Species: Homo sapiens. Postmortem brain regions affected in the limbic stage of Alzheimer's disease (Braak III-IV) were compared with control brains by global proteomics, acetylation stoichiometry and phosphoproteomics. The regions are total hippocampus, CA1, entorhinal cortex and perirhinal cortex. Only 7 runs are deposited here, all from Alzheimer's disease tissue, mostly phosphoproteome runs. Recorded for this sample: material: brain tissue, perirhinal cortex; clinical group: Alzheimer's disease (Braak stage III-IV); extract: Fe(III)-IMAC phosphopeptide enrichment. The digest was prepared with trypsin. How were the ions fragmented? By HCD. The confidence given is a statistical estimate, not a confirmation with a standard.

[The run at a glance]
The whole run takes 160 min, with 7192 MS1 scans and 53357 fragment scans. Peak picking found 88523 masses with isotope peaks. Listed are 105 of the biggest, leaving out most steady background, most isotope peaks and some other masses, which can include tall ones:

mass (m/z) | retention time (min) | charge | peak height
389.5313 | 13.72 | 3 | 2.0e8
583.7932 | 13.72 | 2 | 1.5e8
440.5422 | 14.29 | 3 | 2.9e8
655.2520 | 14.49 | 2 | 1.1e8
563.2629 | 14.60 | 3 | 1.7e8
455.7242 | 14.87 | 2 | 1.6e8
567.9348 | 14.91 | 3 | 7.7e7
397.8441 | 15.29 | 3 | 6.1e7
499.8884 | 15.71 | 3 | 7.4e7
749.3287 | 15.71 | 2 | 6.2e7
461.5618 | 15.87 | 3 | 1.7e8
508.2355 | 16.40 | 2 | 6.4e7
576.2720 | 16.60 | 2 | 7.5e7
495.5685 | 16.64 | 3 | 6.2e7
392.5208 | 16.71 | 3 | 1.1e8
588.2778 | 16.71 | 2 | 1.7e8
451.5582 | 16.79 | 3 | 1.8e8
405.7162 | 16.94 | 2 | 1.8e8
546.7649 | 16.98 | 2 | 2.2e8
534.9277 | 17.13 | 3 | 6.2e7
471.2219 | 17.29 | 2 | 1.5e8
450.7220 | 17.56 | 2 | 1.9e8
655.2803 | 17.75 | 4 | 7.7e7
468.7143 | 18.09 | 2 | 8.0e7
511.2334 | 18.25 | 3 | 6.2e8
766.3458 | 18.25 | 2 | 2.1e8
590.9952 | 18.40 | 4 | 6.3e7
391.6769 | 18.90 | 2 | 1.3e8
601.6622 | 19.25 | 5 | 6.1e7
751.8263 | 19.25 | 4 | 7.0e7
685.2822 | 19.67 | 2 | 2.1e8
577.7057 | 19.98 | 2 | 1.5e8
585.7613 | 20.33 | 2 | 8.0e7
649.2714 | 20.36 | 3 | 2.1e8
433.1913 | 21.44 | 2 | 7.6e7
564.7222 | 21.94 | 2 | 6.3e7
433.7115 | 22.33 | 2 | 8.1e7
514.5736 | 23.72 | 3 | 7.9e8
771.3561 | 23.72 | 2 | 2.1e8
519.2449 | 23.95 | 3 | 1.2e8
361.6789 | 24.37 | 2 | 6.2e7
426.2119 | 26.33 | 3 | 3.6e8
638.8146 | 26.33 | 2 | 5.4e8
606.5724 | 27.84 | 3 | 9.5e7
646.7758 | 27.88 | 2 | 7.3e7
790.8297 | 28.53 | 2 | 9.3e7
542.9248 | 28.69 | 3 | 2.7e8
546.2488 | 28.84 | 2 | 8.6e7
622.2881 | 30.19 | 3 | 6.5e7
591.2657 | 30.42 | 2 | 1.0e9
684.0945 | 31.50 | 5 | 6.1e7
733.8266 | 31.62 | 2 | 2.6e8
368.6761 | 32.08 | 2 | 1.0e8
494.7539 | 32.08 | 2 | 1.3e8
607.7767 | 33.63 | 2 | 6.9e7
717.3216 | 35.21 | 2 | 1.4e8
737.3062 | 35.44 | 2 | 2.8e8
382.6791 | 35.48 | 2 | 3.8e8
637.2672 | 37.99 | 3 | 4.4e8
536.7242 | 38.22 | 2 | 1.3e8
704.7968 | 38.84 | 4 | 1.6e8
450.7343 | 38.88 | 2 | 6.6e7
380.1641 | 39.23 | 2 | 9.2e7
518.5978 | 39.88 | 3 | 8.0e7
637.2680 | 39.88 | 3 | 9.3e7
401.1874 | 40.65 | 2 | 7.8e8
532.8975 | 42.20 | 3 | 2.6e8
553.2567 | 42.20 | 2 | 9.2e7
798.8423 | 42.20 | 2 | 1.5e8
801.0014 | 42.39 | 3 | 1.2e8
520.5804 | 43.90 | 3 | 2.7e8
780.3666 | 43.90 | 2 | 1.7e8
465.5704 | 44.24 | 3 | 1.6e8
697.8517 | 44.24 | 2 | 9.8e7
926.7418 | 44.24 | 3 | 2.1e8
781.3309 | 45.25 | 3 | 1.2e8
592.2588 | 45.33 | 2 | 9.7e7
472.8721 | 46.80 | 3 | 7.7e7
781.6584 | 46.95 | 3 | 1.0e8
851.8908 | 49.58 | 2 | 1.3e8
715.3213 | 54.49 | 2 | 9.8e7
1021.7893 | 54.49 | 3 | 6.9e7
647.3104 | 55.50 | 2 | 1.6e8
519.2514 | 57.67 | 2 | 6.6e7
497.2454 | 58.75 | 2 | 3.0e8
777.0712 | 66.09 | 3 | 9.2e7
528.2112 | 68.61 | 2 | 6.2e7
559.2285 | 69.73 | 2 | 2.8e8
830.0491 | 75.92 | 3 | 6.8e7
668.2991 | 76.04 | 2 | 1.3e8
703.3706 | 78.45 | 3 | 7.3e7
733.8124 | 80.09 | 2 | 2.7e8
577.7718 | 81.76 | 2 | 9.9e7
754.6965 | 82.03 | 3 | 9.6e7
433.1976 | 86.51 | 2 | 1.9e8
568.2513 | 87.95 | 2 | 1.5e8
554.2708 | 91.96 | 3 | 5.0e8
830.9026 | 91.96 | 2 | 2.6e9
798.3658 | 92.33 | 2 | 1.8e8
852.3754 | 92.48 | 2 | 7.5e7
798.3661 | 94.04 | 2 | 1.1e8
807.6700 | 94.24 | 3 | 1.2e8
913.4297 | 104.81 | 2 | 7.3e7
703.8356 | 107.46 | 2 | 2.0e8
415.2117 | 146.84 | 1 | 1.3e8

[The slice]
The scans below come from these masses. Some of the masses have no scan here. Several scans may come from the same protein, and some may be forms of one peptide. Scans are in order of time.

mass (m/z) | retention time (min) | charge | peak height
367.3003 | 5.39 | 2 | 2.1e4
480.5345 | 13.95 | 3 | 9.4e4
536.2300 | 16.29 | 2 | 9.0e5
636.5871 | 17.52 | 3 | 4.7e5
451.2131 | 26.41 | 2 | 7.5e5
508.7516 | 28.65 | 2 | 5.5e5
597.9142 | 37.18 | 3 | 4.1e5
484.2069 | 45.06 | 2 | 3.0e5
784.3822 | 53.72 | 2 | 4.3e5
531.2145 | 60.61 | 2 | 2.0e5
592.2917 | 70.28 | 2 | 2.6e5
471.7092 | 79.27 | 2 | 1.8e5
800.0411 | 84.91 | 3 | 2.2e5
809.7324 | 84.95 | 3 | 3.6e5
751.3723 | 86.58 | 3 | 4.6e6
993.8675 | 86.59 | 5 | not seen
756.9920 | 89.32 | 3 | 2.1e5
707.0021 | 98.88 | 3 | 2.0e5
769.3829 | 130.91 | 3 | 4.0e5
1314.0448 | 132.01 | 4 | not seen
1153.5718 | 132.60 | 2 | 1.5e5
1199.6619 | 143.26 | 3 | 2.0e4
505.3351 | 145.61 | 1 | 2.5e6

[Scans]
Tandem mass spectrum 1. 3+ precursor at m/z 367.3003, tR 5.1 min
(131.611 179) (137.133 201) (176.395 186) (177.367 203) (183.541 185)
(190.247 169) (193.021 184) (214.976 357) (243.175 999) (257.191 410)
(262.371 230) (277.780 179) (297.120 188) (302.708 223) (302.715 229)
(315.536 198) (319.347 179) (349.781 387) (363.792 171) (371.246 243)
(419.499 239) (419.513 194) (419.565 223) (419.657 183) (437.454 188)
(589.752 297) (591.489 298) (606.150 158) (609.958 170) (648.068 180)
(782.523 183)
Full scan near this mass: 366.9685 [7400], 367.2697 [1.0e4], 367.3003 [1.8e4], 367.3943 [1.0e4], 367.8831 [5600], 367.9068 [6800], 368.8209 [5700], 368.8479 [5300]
Fragment assignments: no assignments
ID: unknown

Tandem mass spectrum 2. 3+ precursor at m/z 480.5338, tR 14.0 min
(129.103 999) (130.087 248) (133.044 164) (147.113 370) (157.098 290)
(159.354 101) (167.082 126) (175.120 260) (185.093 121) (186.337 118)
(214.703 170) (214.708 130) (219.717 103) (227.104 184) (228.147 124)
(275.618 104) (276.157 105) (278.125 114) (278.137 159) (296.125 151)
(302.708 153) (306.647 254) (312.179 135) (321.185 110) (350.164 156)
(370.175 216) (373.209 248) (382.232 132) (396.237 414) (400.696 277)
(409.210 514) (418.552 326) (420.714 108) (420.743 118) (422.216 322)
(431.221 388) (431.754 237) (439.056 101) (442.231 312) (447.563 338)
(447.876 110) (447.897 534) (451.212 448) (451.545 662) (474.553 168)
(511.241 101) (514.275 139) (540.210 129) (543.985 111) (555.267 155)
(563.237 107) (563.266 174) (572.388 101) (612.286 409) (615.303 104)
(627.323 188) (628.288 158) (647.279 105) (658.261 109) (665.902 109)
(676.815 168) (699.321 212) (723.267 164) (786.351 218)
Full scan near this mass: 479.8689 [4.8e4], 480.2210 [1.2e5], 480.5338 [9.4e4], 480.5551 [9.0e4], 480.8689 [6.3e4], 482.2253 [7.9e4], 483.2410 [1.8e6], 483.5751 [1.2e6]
Fragment assignments:
y1: 175.12
y2: 312.18
y5: 555.27
y5^2: 278.14
y6: 612.29
y6^2: 306.65
y7: 699.32
y7^2: 350.16
y8: 786.35
b2: 228.15
b4-98: 396.24
b6-18: 723.27
p-98^3: 447.88
C(cam) immonium: 133.04
ID: RAS(ph)VC(cam)SSGGGEHR
Certainty: almost certain
Protein: FH1/FH2 domain-containing protein 3 (FHOD3, Q2V2M9)

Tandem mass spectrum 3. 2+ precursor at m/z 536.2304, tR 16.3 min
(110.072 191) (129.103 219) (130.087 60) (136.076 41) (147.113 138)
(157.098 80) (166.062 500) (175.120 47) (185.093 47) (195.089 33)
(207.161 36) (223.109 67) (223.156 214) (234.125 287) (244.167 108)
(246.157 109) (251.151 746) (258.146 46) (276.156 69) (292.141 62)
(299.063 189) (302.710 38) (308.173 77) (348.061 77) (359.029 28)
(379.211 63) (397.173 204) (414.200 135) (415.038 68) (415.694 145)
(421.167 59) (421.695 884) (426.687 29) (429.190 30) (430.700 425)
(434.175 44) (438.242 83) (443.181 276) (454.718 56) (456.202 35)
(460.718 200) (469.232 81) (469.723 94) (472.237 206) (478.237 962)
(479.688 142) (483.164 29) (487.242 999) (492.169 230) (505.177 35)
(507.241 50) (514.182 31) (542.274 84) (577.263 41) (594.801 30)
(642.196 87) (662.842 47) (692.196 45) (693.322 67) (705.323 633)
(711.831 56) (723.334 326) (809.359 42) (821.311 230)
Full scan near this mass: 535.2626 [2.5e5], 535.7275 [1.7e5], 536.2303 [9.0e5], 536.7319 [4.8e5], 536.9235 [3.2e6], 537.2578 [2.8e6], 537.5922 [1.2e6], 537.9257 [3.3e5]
Fragment assignments:
y1: 147.11
y2: 276.16
y7: 821.31
y8^2: 479.69
b2: 251.15
b3: 308.17
b4: 379.21
b5: 542.27
y1-18: 129.10
y1-17: 130.09
y2-18: 258.15
y7-98: 723.33
y8-98^2: 430.70
a2: 223.16
p-98^2: 487.24
int HGAY: 429.19
H immonium: 110.07
Y immonium: 136.08
ID: IHGAYS(ph)SEK
Certainty: about even
Close rivals: IHGAYSS(ph)EK - about even
Same sequence; the site is what is uncertain.
Protein: Guanine nucleotide-binding protein-like 1 (GNL1, P36915)

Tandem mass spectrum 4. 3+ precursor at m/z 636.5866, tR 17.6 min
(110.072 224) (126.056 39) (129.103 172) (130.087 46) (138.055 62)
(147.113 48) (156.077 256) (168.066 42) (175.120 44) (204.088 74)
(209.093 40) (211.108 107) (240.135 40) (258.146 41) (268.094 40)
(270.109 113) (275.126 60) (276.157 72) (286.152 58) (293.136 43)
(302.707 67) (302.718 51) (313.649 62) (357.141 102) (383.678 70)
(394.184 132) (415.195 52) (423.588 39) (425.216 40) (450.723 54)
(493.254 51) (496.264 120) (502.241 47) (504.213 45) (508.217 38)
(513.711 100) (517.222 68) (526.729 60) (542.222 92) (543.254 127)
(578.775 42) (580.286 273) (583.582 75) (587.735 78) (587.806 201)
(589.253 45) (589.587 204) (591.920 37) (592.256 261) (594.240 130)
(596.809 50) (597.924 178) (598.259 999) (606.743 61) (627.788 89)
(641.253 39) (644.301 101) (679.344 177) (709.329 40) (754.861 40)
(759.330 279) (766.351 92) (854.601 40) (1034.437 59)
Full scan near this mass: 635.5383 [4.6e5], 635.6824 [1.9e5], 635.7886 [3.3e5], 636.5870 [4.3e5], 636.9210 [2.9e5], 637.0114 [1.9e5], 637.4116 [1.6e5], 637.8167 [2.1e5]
Fragment assignments:
y1: 156.08
y2: 293.14
y3: 394.18
y4: 493.25
y5: 580.29
y6: 709.33
y7: 766.35
y7^2: 383.68
b2: 286.15
b3: 415.20
b4: 543.25
b5: 644.30
b6: 759.33
y2-18: 275.13
b5-18^2: 313.65
int SVTH: 425.22
H immonium: 110.07
ID: REEQTDTS(ph)DGESVTHH
Certainty: about even
Close rivals: REEQTDT(ph)SDGESVTHH - about even
Same sequence; the site is what is uncertain.
Protein: Guanine nucleotide-binding protein-like 1 (GNL1, P36915)

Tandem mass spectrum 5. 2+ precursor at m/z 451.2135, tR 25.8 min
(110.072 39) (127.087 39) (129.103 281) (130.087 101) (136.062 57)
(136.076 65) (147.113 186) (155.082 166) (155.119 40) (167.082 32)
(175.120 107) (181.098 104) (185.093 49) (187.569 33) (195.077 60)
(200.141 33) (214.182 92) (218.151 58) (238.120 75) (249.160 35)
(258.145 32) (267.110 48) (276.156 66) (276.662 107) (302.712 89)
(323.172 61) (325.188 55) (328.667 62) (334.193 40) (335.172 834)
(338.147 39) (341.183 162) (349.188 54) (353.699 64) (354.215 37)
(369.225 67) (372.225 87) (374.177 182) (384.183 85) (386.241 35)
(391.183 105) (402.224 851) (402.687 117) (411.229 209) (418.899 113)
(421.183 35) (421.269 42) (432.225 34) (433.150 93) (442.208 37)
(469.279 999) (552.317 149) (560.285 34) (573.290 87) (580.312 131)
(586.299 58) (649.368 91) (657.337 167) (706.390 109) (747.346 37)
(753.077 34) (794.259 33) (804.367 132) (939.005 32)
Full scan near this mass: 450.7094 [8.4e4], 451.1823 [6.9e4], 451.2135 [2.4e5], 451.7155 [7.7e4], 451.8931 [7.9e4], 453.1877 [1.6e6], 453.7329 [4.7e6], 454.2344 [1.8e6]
Fragment assignments:
y1: 147.11
y2: 218.15
y4: 372.23
y5: 469.28
y7: 747.35
y7^2: 374.18
y8: 804.37
y8^2: 402.69
b2: 155.08
b4: 433.15
y1-18: 129.10
y1-17: 130.09
y2-18: 200.14
y3-17: 258.15
y4-18: 354.22
y6-98: 552.32
y6-98^2: 276.66
y7-98: 649.37
y7-98^2: 325.19
y8-98: 706.39
y8-98^2: 353.70
b4-98: 335.17
b5-98: 432.23
b7-98: 586.30
b8-98: 657.34
a2: 127.09
p-98^2: 402.22
p-18^2: 442.21
int PPGA: 323.17
ID: PGPT(ph)PPGAK
Certainty: almost certain
Protein: Epsin-1 (EPN1, Q9Y6I3)

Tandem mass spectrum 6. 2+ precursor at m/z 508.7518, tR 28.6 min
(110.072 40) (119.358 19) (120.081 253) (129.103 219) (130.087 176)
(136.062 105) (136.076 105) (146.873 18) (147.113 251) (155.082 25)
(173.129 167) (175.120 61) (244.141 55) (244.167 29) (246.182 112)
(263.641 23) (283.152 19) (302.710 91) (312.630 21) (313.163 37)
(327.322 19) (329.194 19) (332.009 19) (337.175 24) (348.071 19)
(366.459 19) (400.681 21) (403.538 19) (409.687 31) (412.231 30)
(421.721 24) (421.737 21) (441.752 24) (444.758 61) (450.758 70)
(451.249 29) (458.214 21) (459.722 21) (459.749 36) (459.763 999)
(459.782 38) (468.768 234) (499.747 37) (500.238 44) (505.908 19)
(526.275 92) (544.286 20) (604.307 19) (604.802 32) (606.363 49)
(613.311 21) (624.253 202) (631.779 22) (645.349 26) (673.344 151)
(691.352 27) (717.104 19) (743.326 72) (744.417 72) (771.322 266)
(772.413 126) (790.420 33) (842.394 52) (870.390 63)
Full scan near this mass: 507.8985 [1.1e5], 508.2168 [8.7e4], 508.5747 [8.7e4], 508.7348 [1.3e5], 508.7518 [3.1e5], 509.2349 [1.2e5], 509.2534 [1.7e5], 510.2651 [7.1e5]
Fragment assignments:
y1: 147.11
y2: 246.18
y5: 606.36
b2: 244.14
b5: 624.25
b5^2: 312.63
b6: 771.32
b7: 870.39
y1-18: 129.10
y1-17: 130.09
b3-98: 313.16
b4-98: 412.23
b5-98: 526.28
b5-98^2: 263.64
b6-98: 673.34
b6-98^2: 337.18
b7-98: 772.41
a6: 743.33
a7: 842.39
p-98^2: 459.76
p-18^2: 499.75
p-17^2: 500.24
F immonium: 120.08
ID: RSS(ph)VNFVK
Certainty: highly likely
Protein: Heat shock 70 kDa protein 12B (HSPA12B, Q96MM6)

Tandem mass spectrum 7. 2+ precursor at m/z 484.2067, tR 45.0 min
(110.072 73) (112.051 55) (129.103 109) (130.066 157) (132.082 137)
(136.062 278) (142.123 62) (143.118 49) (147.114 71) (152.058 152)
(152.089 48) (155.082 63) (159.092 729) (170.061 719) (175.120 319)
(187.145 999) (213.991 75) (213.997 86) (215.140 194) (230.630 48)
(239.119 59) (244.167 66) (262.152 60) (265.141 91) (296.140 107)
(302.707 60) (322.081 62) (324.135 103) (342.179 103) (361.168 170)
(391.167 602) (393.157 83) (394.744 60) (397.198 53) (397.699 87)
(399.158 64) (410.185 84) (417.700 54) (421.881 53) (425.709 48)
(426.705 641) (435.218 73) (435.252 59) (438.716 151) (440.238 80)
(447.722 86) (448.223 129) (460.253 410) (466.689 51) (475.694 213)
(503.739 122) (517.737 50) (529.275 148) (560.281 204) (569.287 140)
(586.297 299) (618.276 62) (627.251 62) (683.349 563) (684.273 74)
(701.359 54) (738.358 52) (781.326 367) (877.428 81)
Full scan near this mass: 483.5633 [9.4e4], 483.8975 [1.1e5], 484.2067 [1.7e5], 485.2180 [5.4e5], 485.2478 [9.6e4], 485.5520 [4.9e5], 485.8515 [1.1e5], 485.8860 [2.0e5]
Fragment assignments:
y1: 175.12
y2: 262.15
y4: 460.25
y4^2: 230.63
y5: 627.25
y6: 684.27
y7: 781.33
y7^2: 391.17
y5-98: 529.28
y5-98^2: 265.14
y6-98: 586.30
y7-98: 683.35
y7-98^2: 342.18
b4-98: 410.19
p-98^2: 435.22
p-17^2: 475.69
int PGS(ph): 322.08
W immonium: 159.09
ID: WPGS(ph)PTSR
Certainty: almost certain
Protein: Forkhead box protein O3 (FOXO3, O43524)

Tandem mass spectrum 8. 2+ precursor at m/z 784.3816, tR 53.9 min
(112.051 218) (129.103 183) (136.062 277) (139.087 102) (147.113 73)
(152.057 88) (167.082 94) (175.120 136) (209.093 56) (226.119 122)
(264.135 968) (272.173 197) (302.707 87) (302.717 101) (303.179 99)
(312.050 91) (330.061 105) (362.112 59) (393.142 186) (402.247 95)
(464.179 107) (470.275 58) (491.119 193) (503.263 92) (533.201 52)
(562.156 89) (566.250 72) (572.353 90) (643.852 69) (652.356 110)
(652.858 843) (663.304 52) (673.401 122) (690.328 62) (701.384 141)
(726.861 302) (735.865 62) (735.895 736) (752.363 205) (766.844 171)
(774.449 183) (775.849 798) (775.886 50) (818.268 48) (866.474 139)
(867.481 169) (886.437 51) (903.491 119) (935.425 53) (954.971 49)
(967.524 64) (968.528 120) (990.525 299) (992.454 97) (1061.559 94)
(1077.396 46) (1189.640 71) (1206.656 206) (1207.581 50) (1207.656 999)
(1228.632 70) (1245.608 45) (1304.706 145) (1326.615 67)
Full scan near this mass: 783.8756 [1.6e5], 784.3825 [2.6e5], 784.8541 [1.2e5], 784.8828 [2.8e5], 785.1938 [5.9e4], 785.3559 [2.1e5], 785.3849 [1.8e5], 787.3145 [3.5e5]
Fragment assignments:
y1: 175.12
y4: 470.28
y8: 866.47
y9: 967.52
y12: 1206.66
y13^2: 652.36
b3: 362.11
b2-98: 167.08
b3-98: 264.14
b6-98: 503.26
ID: S(ph)PPPAATPTPTPPTR
Certainty: highly likely
Protein: Epsin-1 (EPN1, Q9Y6I3)

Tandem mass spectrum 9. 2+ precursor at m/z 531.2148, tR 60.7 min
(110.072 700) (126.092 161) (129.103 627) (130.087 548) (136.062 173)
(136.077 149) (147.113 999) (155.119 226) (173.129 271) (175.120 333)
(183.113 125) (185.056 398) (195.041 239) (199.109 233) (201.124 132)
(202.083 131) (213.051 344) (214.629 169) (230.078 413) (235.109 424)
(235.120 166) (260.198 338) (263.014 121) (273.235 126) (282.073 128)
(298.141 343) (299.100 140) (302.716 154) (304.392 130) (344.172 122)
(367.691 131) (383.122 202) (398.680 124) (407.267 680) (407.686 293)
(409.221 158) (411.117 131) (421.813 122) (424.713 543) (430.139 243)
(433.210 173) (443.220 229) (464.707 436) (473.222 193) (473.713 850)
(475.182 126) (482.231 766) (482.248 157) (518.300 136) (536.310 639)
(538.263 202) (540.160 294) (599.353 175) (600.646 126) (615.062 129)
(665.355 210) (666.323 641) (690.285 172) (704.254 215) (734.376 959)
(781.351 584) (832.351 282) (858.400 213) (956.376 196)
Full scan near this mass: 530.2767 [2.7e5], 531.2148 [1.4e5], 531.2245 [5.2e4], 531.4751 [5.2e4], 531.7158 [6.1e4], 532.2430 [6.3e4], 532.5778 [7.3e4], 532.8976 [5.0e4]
Fragment assignments:
y1: 147.11
y2: 260.20
y3: 407.27
y4: 536.31
y5: 665.36
y6: 832.35
b2: 230.08
y1-18: 129.10
y1-17: 130.09
y4-18: 518.30
y6-98: 734.38
y6-98^2: 367.69
y7-98^2: 424.71
b2-17: 213.05
b3-98: 299.10
b6-98: 704.25
a2: 202.08
p-98^2: 482.23
ID: DNS(ph)EEFLK
Certainty: almost certain
Protein: Ataxin-2 (ATXN2, Q99700)

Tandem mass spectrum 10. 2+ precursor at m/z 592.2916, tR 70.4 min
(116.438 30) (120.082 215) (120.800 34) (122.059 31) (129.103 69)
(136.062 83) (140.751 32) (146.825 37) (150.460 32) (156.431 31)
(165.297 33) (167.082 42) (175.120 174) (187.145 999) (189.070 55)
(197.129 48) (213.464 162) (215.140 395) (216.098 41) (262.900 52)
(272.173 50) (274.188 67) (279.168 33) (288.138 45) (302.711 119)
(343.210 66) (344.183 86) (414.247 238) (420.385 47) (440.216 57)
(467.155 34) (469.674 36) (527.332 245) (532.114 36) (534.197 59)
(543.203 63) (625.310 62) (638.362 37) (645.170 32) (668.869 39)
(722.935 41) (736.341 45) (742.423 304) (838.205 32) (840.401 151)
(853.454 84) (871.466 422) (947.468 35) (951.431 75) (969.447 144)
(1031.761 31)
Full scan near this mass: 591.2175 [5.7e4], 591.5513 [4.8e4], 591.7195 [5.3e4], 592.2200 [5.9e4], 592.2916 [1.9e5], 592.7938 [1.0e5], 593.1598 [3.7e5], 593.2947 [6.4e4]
Fragment assignments:
y1: 175.12
y2: 274.19
y5: 625.31
y7: 840.40
y8: 969.45
b2: 215.14
b3: 344.18
y3-98: 343.21
y4-98: 414.25
y5-98: 527.33
y6-17: 736.34
y7-98: 742.42
y8-98: 871.47
y8-18: 951.43
b2-18: 197.13
a2: 187.15
int SQ: 216.10
ID: TLESQLAS(ph)VR
Certainty: almost certain
Protein: Coiled-coil and C2 domain-containing protein 1B (CC2D1B, Q5T0F9)

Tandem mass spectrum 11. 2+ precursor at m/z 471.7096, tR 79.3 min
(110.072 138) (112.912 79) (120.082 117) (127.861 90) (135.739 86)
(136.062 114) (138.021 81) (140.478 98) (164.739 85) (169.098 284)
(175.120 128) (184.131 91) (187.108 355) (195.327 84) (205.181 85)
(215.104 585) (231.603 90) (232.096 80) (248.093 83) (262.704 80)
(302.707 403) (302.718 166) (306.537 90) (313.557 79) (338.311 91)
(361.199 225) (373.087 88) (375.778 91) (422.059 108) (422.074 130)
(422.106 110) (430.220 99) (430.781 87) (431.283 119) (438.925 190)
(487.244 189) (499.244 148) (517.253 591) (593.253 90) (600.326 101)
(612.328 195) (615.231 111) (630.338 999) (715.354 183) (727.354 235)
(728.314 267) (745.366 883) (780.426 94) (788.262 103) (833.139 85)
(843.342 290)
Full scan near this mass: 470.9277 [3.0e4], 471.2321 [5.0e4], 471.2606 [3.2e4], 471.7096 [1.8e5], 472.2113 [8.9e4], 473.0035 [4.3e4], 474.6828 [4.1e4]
Fragment assignments:
y1: 175.12
y2: 361.20
y4: 615.23
y5: 728.31
y6: 843.34
b2: 215.10
y3-98: 430.22
y4-98: 517.25
y5-98: 630.34
y6-98: 745.37
a2: 187.11
ID: VDLSS(ph)WR
Certainty: highly likely
Close rivals: VDLS(ph)SWR - less likely
Same sequence; the site is what is uncertain.
Protein: Guanine nucleotide-binding protein-like 1 (GNL1, P36915)

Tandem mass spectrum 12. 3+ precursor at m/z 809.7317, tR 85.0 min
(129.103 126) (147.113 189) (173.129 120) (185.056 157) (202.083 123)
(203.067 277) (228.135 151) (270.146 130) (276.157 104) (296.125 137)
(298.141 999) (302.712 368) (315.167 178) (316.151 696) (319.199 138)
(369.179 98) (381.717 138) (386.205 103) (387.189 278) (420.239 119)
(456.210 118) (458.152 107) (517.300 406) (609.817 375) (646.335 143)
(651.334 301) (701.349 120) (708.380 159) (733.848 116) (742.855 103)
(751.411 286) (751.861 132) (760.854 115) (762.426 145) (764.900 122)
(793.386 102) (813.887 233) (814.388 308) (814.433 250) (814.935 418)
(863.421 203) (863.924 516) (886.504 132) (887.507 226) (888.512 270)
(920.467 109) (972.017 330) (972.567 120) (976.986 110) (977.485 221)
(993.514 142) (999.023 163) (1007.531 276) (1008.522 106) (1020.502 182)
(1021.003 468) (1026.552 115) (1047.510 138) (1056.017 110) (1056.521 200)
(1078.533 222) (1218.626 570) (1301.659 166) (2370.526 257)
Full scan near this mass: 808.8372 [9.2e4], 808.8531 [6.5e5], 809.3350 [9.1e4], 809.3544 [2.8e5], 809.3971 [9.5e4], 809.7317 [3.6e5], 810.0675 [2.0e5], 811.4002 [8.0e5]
Fragment assignments:
y1: 147.11
y3: 319.20
y5: 517.30
y7: 751.41
y9: 993.51
y11: 1218.63
y11^2: 609.82
y14^2: 813.89
y15^2: 863.42
y17^2: 976.99
y18^2: 1020.50
y19^2: 1056.02
b2: 203.07
b3: 316.15
b4: 387.19
b7: 701.35
y1-18: 129.10
y12-98: 1301.66
y12-98^2: 651.33
y14-98^2: 764.90
y15-98^2: 814.43
y19-17^2: 1047.51
b2-18: 185.06
b3-18: 298.14
b4-18: 369.18
b5-18: 456.21
int SN: 202.08
int NI: 228.14
int PTA: 270.15
int SNI: 315.17
int LASN: 386.21
y14^2 isotope: 814.39
y15-98^2 isotope: 814.94
y15^2 isotope: 863.92
y17^2 isotope: 977.49
y18^2 isotope: 1021.00
y19^2 isotope: 1056.52
ID: DSLASNIVNLT(ph)PQNQPHPTATK as its M+1 isotope
Certainty: almost certain
Protein: Calmodulin-regulated spectrin-associated protein 1 (CAMSAP1, Q5T5Y3)

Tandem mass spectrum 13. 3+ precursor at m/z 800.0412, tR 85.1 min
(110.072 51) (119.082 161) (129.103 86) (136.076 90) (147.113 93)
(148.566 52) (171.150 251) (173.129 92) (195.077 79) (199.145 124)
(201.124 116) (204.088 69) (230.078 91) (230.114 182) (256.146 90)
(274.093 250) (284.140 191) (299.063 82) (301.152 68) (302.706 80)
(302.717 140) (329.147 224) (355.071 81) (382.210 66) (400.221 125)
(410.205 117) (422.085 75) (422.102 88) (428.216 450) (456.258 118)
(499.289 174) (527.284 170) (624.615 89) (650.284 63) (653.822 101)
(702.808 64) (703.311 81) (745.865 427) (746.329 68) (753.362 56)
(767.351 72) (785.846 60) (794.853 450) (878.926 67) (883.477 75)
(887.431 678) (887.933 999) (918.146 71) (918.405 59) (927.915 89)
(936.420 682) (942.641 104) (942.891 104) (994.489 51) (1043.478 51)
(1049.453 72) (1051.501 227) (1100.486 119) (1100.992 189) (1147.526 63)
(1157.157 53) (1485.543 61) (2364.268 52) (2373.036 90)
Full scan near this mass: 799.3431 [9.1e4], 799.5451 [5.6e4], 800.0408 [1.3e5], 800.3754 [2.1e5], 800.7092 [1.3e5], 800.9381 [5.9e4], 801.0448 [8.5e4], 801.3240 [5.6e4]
Fragment assignments:
y4: 456.26
y8: 883.48
y10: 1147.53
y12^2: 702.81
y13^2: 746.33
y14^2: 794.85
y16^2: 936.42
y20^2: 1100.49
b2: 199.15
b5: 428.22
b6: 527.28
y12-98^2: 653.82
y14-98^2: 745.87
y14-18^2: 785.85
y16-98^2: 887.43
y16-17^2: 927.92
y20-98^2: 1051.50
b5-18: 410.21
a2: 171.15
a5: 400.22
a6: 499.29
int N(deam)GG: 230.08
int PW-28: 256.15
int PW: 284.14
int VN(deam)GG: 329.15
y12^2 isotope: 703.31
y16-98^2 isotope: 887.93
y20^2 isotope: 1100.99
ID: VVN(deam)GGVPWPSPC(cam)PS(ph)PSSRPPSR
Certainty: highly likely
Protein: Ataxin-2 (ATXN2, Q99700)

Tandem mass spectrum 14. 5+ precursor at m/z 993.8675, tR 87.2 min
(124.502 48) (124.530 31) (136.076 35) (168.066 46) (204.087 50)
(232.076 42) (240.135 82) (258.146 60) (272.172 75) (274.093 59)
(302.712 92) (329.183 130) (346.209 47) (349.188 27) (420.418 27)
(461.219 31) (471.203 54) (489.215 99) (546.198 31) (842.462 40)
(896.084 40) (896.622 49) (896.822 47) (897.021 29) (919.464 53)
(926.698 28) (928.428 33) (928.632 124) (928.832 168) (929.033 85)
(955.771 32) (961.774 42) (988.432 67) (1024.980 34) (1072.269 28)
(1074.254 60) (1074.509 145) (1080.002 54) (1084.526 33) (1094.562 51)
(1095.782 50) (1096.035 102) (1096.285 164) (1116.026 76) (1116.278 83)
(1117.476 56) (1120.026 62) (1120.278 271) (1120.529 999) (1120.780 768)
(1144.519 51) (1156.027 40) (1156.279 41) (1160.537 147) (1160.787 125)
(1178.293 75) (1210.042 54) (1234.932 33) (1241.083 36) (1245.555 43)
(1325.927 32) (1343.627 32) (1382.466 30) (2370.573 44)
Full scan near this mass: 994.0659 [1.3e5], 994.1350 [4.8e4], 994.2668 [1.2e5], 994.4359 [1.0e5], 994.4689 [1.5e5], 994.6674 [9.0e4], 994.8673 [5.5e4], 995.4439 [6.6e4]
Fragment assignments: no assignments
ID: no peptide assigned

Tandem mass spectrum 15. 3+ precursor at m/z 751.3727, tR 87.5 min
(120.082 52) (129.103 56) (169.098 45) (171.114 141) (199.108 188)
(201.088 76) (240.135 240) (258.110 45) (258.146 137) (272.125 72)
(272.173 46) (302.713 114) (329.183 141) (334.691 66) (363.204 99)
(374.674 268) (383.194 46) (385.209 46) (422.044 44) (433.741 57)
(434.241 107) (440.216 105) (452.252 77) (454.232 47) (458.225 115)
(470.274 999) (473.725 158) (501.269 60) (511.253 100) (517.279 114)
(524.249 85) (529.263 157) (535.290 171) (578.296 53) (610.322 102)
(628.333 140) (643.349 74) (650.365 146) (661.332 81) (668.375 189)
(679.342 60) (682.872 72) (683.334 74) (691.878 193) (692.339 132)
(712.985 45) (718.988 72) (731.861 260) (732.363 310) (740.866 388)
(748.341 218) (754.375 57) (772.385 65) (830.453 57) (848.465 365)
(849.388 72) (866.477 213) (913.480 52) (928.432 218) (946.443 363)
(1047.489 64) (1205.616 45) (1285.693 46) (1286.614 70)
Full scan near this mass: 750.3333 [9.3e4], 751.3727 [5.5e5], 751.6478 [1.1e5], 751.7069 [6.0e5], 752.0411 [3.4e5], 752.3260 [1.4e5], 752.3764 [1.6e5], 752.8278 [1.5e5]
Fragment assignments:
y4: 470.27
y6: 748.34
y6^2: 374.67
y7: 849.39
y8: 946.44
y8^2: 473.73
y9: 1047.49
y9^2: 524.25
y12: 1286.61
y13^2: 692.34
y14^2: 740.87
y22^3: 732.36
b3: 258.15
b4: 329.18
b5: 458.23
b6: 529.26
b7: 628.33
b9: 772.39
b14: 1205.62
y6-98: 650.37
y8-98: 848.47
y8-18: 928.43
y13-98: 1285.69
y13-98^2: 643.35
y13-18^2: 683.33
y14-98^2: 691.88
y14-18^2: 731.86
y19-98^2: 913.48
b3-18: 240.14
b5-18: 440.22
b6-18: 511.25
b7-18: 610.32
b9-18: 754.38
a6: 501.27
int PA: 169.10
int AV: 171.11
int TP: 199.11
int AE: 201.09
int AEA: 272.13
int PPPA: 363.20
int LAEA: 385.21
int PPPAA: 434.24
int PPPAAT: 535.29
ID: GSLAEAVGSPPPAATPTPT(ph)PPTR
Certainty: more likely than not
Close rivals: GSLAEAVGSPPPAATPT(ph)PTPPTR - less likely
Same sequence; the site is what is uncertain.
Protein: Epsin-1 (EPN1, Q9Y6I3)

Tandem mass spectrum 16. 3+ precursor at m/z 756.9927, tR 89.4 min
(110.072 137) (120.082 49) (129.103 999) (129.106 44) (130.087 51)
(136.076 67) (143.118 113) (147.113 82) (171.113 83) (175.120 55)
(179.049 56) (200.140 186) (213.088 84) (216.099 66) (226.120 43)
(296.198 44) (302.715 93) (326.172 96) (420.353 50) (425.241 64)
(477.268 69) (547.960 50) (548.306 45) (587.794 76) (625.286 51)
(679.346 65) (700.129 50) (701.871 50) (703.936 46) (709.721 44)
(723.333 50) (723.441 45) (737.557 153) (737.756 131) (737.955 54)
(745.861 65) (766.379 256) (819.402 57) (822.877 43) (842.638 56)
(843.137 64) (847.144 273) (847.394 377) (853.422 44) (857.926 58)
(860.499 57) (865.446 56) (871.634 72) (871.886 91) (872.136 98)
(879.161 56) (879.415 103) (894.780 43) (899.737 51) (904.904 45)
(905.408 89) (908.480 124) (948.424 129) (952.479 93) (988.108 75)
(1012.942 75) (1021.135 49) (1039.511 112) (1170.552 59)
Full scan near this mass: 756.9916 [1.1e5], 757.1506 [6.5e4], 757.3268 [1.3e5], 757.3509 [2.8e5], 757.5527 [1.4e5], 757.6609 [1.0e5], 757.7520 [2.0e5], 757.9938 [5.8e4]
Fragment assignments:
y1: 147.11
y5: 477.27
y6: 548.31
y7: 679.35
y8: 766.38
y9: 865.45
y10: 952.48
y11: 1039.51
y12: 1170.55
y17^2: 822.88
y1-18: 129.10
y1-17: 130.09
ID: SS(ph)PC(cam)LSTASQMSSVSMASGSVK
Certainty: about even
Close rivals: S(ph)SPC(cam)LSTASQMSSVSMASGSVK - less likely; SSPC(cam)LS(ph)TASQMSSVSMASGSVK - less likely; SSPC(cam)LSTAS(ph)QMSSVSMASGSVK - less likely
Same sequence; the site is what is uncertain.
Protein: Calmodulin-regulated spectrin-associated protein 1 (CAMSAP1, Q5T5Y3)

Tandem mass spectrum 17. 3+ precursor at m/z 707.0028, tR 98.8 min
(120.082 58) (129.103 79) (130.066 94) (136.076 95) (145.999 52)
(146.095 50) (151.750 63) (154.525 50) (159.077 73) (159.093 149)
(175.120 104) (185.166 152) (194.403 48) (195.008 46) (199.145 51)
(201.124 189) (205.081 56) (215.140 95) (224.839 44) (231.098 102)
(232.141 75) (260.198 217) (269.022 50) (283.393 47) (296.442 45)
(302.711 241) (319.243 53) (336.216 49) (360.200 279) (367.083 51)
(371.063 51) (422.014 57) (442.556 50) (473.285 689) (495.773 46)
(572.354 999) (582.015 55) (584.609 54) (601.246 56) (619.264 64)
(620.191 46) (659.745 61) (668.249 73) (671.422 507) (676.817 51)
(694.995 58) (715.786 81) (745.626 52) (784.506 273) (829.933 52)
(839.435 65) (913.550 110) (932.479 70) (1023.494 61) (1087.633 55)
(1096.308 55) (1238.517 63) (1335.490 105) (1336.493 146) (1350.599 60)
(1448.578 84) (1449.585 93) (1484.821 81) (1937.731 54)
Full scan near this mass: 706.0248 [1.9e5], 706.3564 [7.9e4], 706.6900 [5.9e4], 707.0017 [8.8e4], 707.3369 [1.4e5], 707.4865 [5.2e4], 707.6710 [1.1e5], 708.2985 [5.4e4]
Fragment assignments:
y1: 175.12
y2: 232.14
y3: 360.20
y4: 473.29
y5: 572.35
y6: 671.42
y6^2: 336.22
y7: 784.51
y8: 913.55
b2: 159.08
b11: 1335.49
b11^2: 668.25
b12: 1448.58
b11-98^2: 619.26
b12-98: 1350.60
b12-18^2: 715.79
int VV: 199.15
int ET: 231.10
int WES(ph)H: 620.19
W immonium: 159.09
b11 isotope: 1336.49
b12 isotope: 1449.59
ID: GTWES(ph)HPETTELVVLQGR
Certainty: about even
Close rivals: GTWESHPET(ph)TELVVLQGR - less likely; GTWESHPETT(ph)ELVVLQGR - less likely
Same sequence; the site is what is uncertain.
Protein: Guanine nucleotide-binding protein-like 1 (GNL1, P36915)

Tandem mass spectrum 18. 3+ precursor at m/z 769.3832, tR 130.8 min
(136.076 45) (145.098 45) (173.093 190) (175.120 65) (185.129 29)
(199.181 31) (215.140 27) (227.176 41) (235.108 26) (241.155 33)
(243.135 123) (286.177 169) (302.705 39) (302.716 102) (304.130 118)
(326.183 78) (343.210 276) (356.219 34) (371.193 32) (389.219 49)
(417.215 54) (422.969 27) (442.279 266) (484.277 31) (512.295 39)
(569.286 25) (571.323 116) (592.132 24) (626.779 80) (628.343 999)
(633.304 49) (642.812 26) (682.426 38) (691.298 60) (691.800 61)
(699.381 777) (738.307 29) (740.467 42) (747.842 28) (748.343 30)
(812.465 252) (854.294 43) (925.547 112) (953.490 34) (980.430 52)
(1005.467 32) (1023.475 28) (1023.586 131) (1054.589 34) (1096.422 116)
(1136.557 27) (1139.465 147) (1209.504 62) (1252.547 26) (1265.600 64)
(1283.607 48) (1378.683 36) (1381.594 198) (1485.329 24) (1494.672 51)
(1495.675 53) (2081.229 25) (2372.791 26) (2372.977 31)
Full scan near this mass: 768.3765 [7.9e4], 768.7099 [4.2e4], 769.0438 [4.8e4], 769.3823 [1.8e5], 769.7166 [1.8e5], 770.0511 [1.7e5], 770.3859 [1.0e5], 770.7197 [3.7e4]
Fragment assignments:
y1: 175.12
y3: 343.21
y4: 442.28
y5: 571.32
y6: 628.34
y7: 699.38
y8: 812.47
y9: 925.55
y10: 1054.59
b2: 173.09
b3: 286.18
b5: 484.28
b12: 1139.47
b13: 1252.55
b14: 1381.59
b15: 1494.67
y3-17: 326.18
b14-98: 1283.61
a2: 145.10
int AL: 185.13
int LL-28: 199.18
int EL-28: 215.14
int LL: 227.18
int EL: 243.14
int LEL: 356.22
int AGEL: 371.19
b15 isotope: 1495.68
ID: TALPTSGSS(ph)AGELELLAGEVPAR
Certainty: about even
Close rivals: TALPTSGS(ph)SAGELELLAGEVPAR - less likely; TALPTS(ph)GSSAGELELLAGEVPAR - less likely
Same sequence; the site is what is uncertain.
Protein: Epsin-1 (EPN1, Q9Y6I3)

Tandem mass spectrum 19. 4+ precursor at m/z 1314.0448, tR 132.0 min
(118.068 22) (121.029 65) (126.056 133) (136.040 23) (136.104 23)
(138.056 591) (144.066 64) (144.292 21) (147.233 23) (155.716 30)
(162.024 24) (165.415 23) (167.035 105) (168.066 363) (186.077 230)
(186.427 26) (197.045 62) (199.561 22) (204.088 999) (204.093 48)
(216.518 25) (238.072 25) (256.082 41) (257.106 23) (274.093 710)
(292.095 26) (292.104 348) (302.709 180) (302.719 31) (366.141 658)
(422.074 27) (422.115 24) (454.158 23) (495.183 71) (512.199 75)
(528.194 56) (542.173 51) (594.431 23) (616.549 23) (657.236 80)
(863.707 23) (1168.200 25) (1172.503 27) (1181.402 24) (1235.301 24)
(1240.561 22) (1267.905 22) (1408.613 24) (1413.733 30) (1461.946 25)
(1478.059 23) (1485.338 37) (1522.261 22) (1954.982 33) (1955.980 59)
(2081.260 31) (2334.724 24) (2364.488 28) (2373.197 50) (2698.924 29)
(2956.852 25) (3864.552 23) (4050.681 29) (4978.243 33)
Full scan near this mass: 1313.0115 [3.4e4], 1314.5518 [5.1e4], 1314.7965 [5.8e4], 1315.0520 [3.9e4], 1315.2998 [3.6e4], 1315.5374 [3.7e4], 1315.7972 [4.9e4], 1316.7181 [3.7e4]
Fragment assignments: no assignments
ID: unidentified

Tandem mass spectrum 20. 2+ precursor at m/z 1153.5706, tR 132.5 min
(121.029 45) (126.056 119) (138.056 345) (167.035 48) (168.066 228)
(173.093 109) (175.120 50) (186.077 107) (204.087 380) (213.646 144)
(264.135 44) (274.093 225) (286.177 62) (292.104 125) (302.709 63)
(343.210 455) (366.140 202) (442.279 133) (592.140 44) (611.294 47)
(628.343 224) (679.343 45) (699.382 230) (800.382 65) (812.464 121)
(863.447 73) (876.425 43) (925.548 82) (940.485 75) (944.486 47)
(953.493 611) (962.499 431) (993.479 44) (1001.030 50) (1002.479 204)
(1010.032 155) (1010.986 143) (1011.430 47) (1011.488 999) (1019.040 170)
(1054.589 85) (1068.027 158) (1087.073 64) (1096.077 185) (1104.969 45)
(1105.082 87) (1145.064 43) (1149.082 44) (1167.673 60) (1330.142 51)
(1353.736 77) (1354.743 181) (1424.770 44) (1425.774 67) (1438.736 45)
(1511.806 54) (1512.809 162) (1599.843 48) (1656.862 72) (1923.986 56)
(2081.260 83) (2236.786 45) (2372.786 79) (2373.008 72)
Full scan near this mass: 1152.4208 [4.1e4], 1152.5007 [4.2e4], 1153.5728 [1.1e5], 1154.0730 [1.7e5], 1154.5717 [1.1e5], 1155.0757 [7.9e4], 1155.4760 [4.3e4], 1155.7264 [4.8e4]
Fragment assignments:
y1: 175.12
y3: 343.21
y4: 442.28
y6: 628.34
y7: 699.38
y8: 812.46
y9: 925.55
y10: 1054.59
y11: 1167.67
y13: 1353.74
y14: 1424.77
y15: 1511.81
y20^2: 1010.99
b2: 173.09
b3: 286.18
y20-17^2: 1002.48
p-17^2: 1145.06
y14 isotope: 1425.77
ID: TALPTSGS(ph)SAGELELLAGEVPAR
Certainty: about even
Close rivals: TALPTS(ph)GSSAGELELLAGEVPAR - less likely; TALPT(ph)SGSSAGELELLAGEVPAR - less likely
Same sequence; the site is what is uncertain.
Protein: Epsin-1 (EPN1, Q9Y6I3)

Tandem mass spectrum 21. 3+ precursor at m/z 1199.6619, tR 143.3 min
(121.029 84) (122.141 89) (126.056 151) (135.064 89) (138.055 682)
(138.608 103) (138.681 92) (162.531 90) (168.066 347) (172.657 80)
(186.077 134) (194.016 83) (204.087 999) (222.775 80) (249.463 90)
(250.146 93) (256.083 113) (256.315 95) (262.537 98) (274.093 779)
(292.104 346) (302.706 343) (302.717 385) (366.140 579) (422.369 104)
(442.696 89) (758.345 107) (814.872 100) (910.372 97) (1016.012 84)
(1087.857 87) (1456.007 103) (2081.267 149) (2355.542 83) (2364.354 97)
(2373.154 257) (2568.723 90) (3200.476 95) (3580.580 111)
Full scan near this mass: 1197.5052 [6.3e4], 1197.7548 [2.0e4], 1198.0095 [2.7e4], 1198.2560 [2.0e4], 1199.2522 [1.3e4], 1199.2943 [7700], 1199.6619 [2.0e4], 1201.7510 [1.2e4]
Fragment assignments: no assignments
ID: no confident match

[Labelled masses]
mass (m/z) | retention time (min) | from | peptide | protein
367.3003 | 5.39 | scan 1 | unassigned | -
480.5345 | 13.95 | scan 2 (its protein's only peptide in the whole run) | RAS(ph)VC(cam)SSGGGEHR | FHOD3 (rests on one peptide)
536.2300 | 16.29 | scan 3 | IHGAYS(ph)SEK (site uncertain) | GNL1
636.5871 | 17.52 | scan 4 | REEQTDTS(ph)DGESVTHH (site uncertain) | GNL1
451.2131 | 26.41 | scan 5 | PGPT(ph)PPGAK | EPN1
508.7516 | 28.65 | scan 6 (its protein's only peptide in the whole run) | RSS(ph)VNFVK | HSPA12B (rests on one peptide)
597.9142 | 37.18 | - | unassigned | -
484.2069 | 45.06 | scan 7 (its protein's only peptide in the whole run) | WPGS(ph)PTSR | FOXO3 (rests on one peptide)
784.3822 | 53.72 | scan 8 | S(ph)PPPAATPTPTPPTR | EPN1
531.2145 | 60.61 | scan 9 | DNS(ph)EEFLK | ATXN2
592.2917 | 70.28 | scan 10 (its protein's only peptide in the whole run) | TLESQLAS(ph)VR | CC2D1B (rests on one peptide)
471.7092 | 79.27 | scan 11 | VDLSS(ph)WR (site uncertain) | GNL1
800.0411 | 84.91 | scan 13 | VVN(deam)GGVPWPSPC(cam)PS(ph)PSSRPPSR | ATXN2
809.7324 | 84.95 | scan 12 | DSLASNIVNLT(ph)PQNQPHPTATK as its M+1 isotope | CAMSAP1
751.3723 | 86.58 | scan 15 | GSLAEAVGSPPPAATPTPT(ph)PPTR (site uncertain) | EPN1
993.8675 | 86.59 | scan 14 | unassigned | -
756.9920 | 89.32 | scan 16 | SS(ph)PC(cam)LSTASQMSSVSMASGSVK (site uncertain) | CAMSAP1
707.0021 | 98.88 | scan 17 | GTWES(ph)HPETTELVVLQGR (site uncertain) | GNL1
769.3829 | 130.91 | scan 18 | TALPTSGSS(ph)AGELELLAGEVPAR (site uncertain) | EPN1
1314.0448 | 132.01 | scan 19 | unassigned | -
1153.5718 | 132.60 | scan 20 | TALPTSGS(ph)SAGELELLAGEVPAR (site uncertain) | EPN1
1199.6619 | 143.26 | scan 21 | unassigned | -
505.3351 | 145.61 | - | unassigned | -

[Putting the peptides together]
- Scans 3, 4, 11 and 17: 4 peptides of Guanine nucleotide-binding protein-like 1 (GNL1, P36915). These scans cover residues 44-59, 159-167, 302-308 and 528-545 of its 607 residues.
- Scans 5, 8, 15, 18 and 20: 4 peptides of Epsin-1 (EPN1, Q9Y6I3). These scans cover residues 412-434, 446-468 and 491-499 of its 576 residues.
- Scans 9 and 13: 2 peptides of Ataxin-2 (ATXN2, Q99700). These scans cover residues 429-436 and 545-566 of its 1313 residues.
- Scans 12 and 16: 2 peptides of Calmodulin-regulated spectrin-associated protein 1 (CAMSAP1, Q5T5Y3). These scans cover residues 502-523 and 792-813 of its 1602 residues.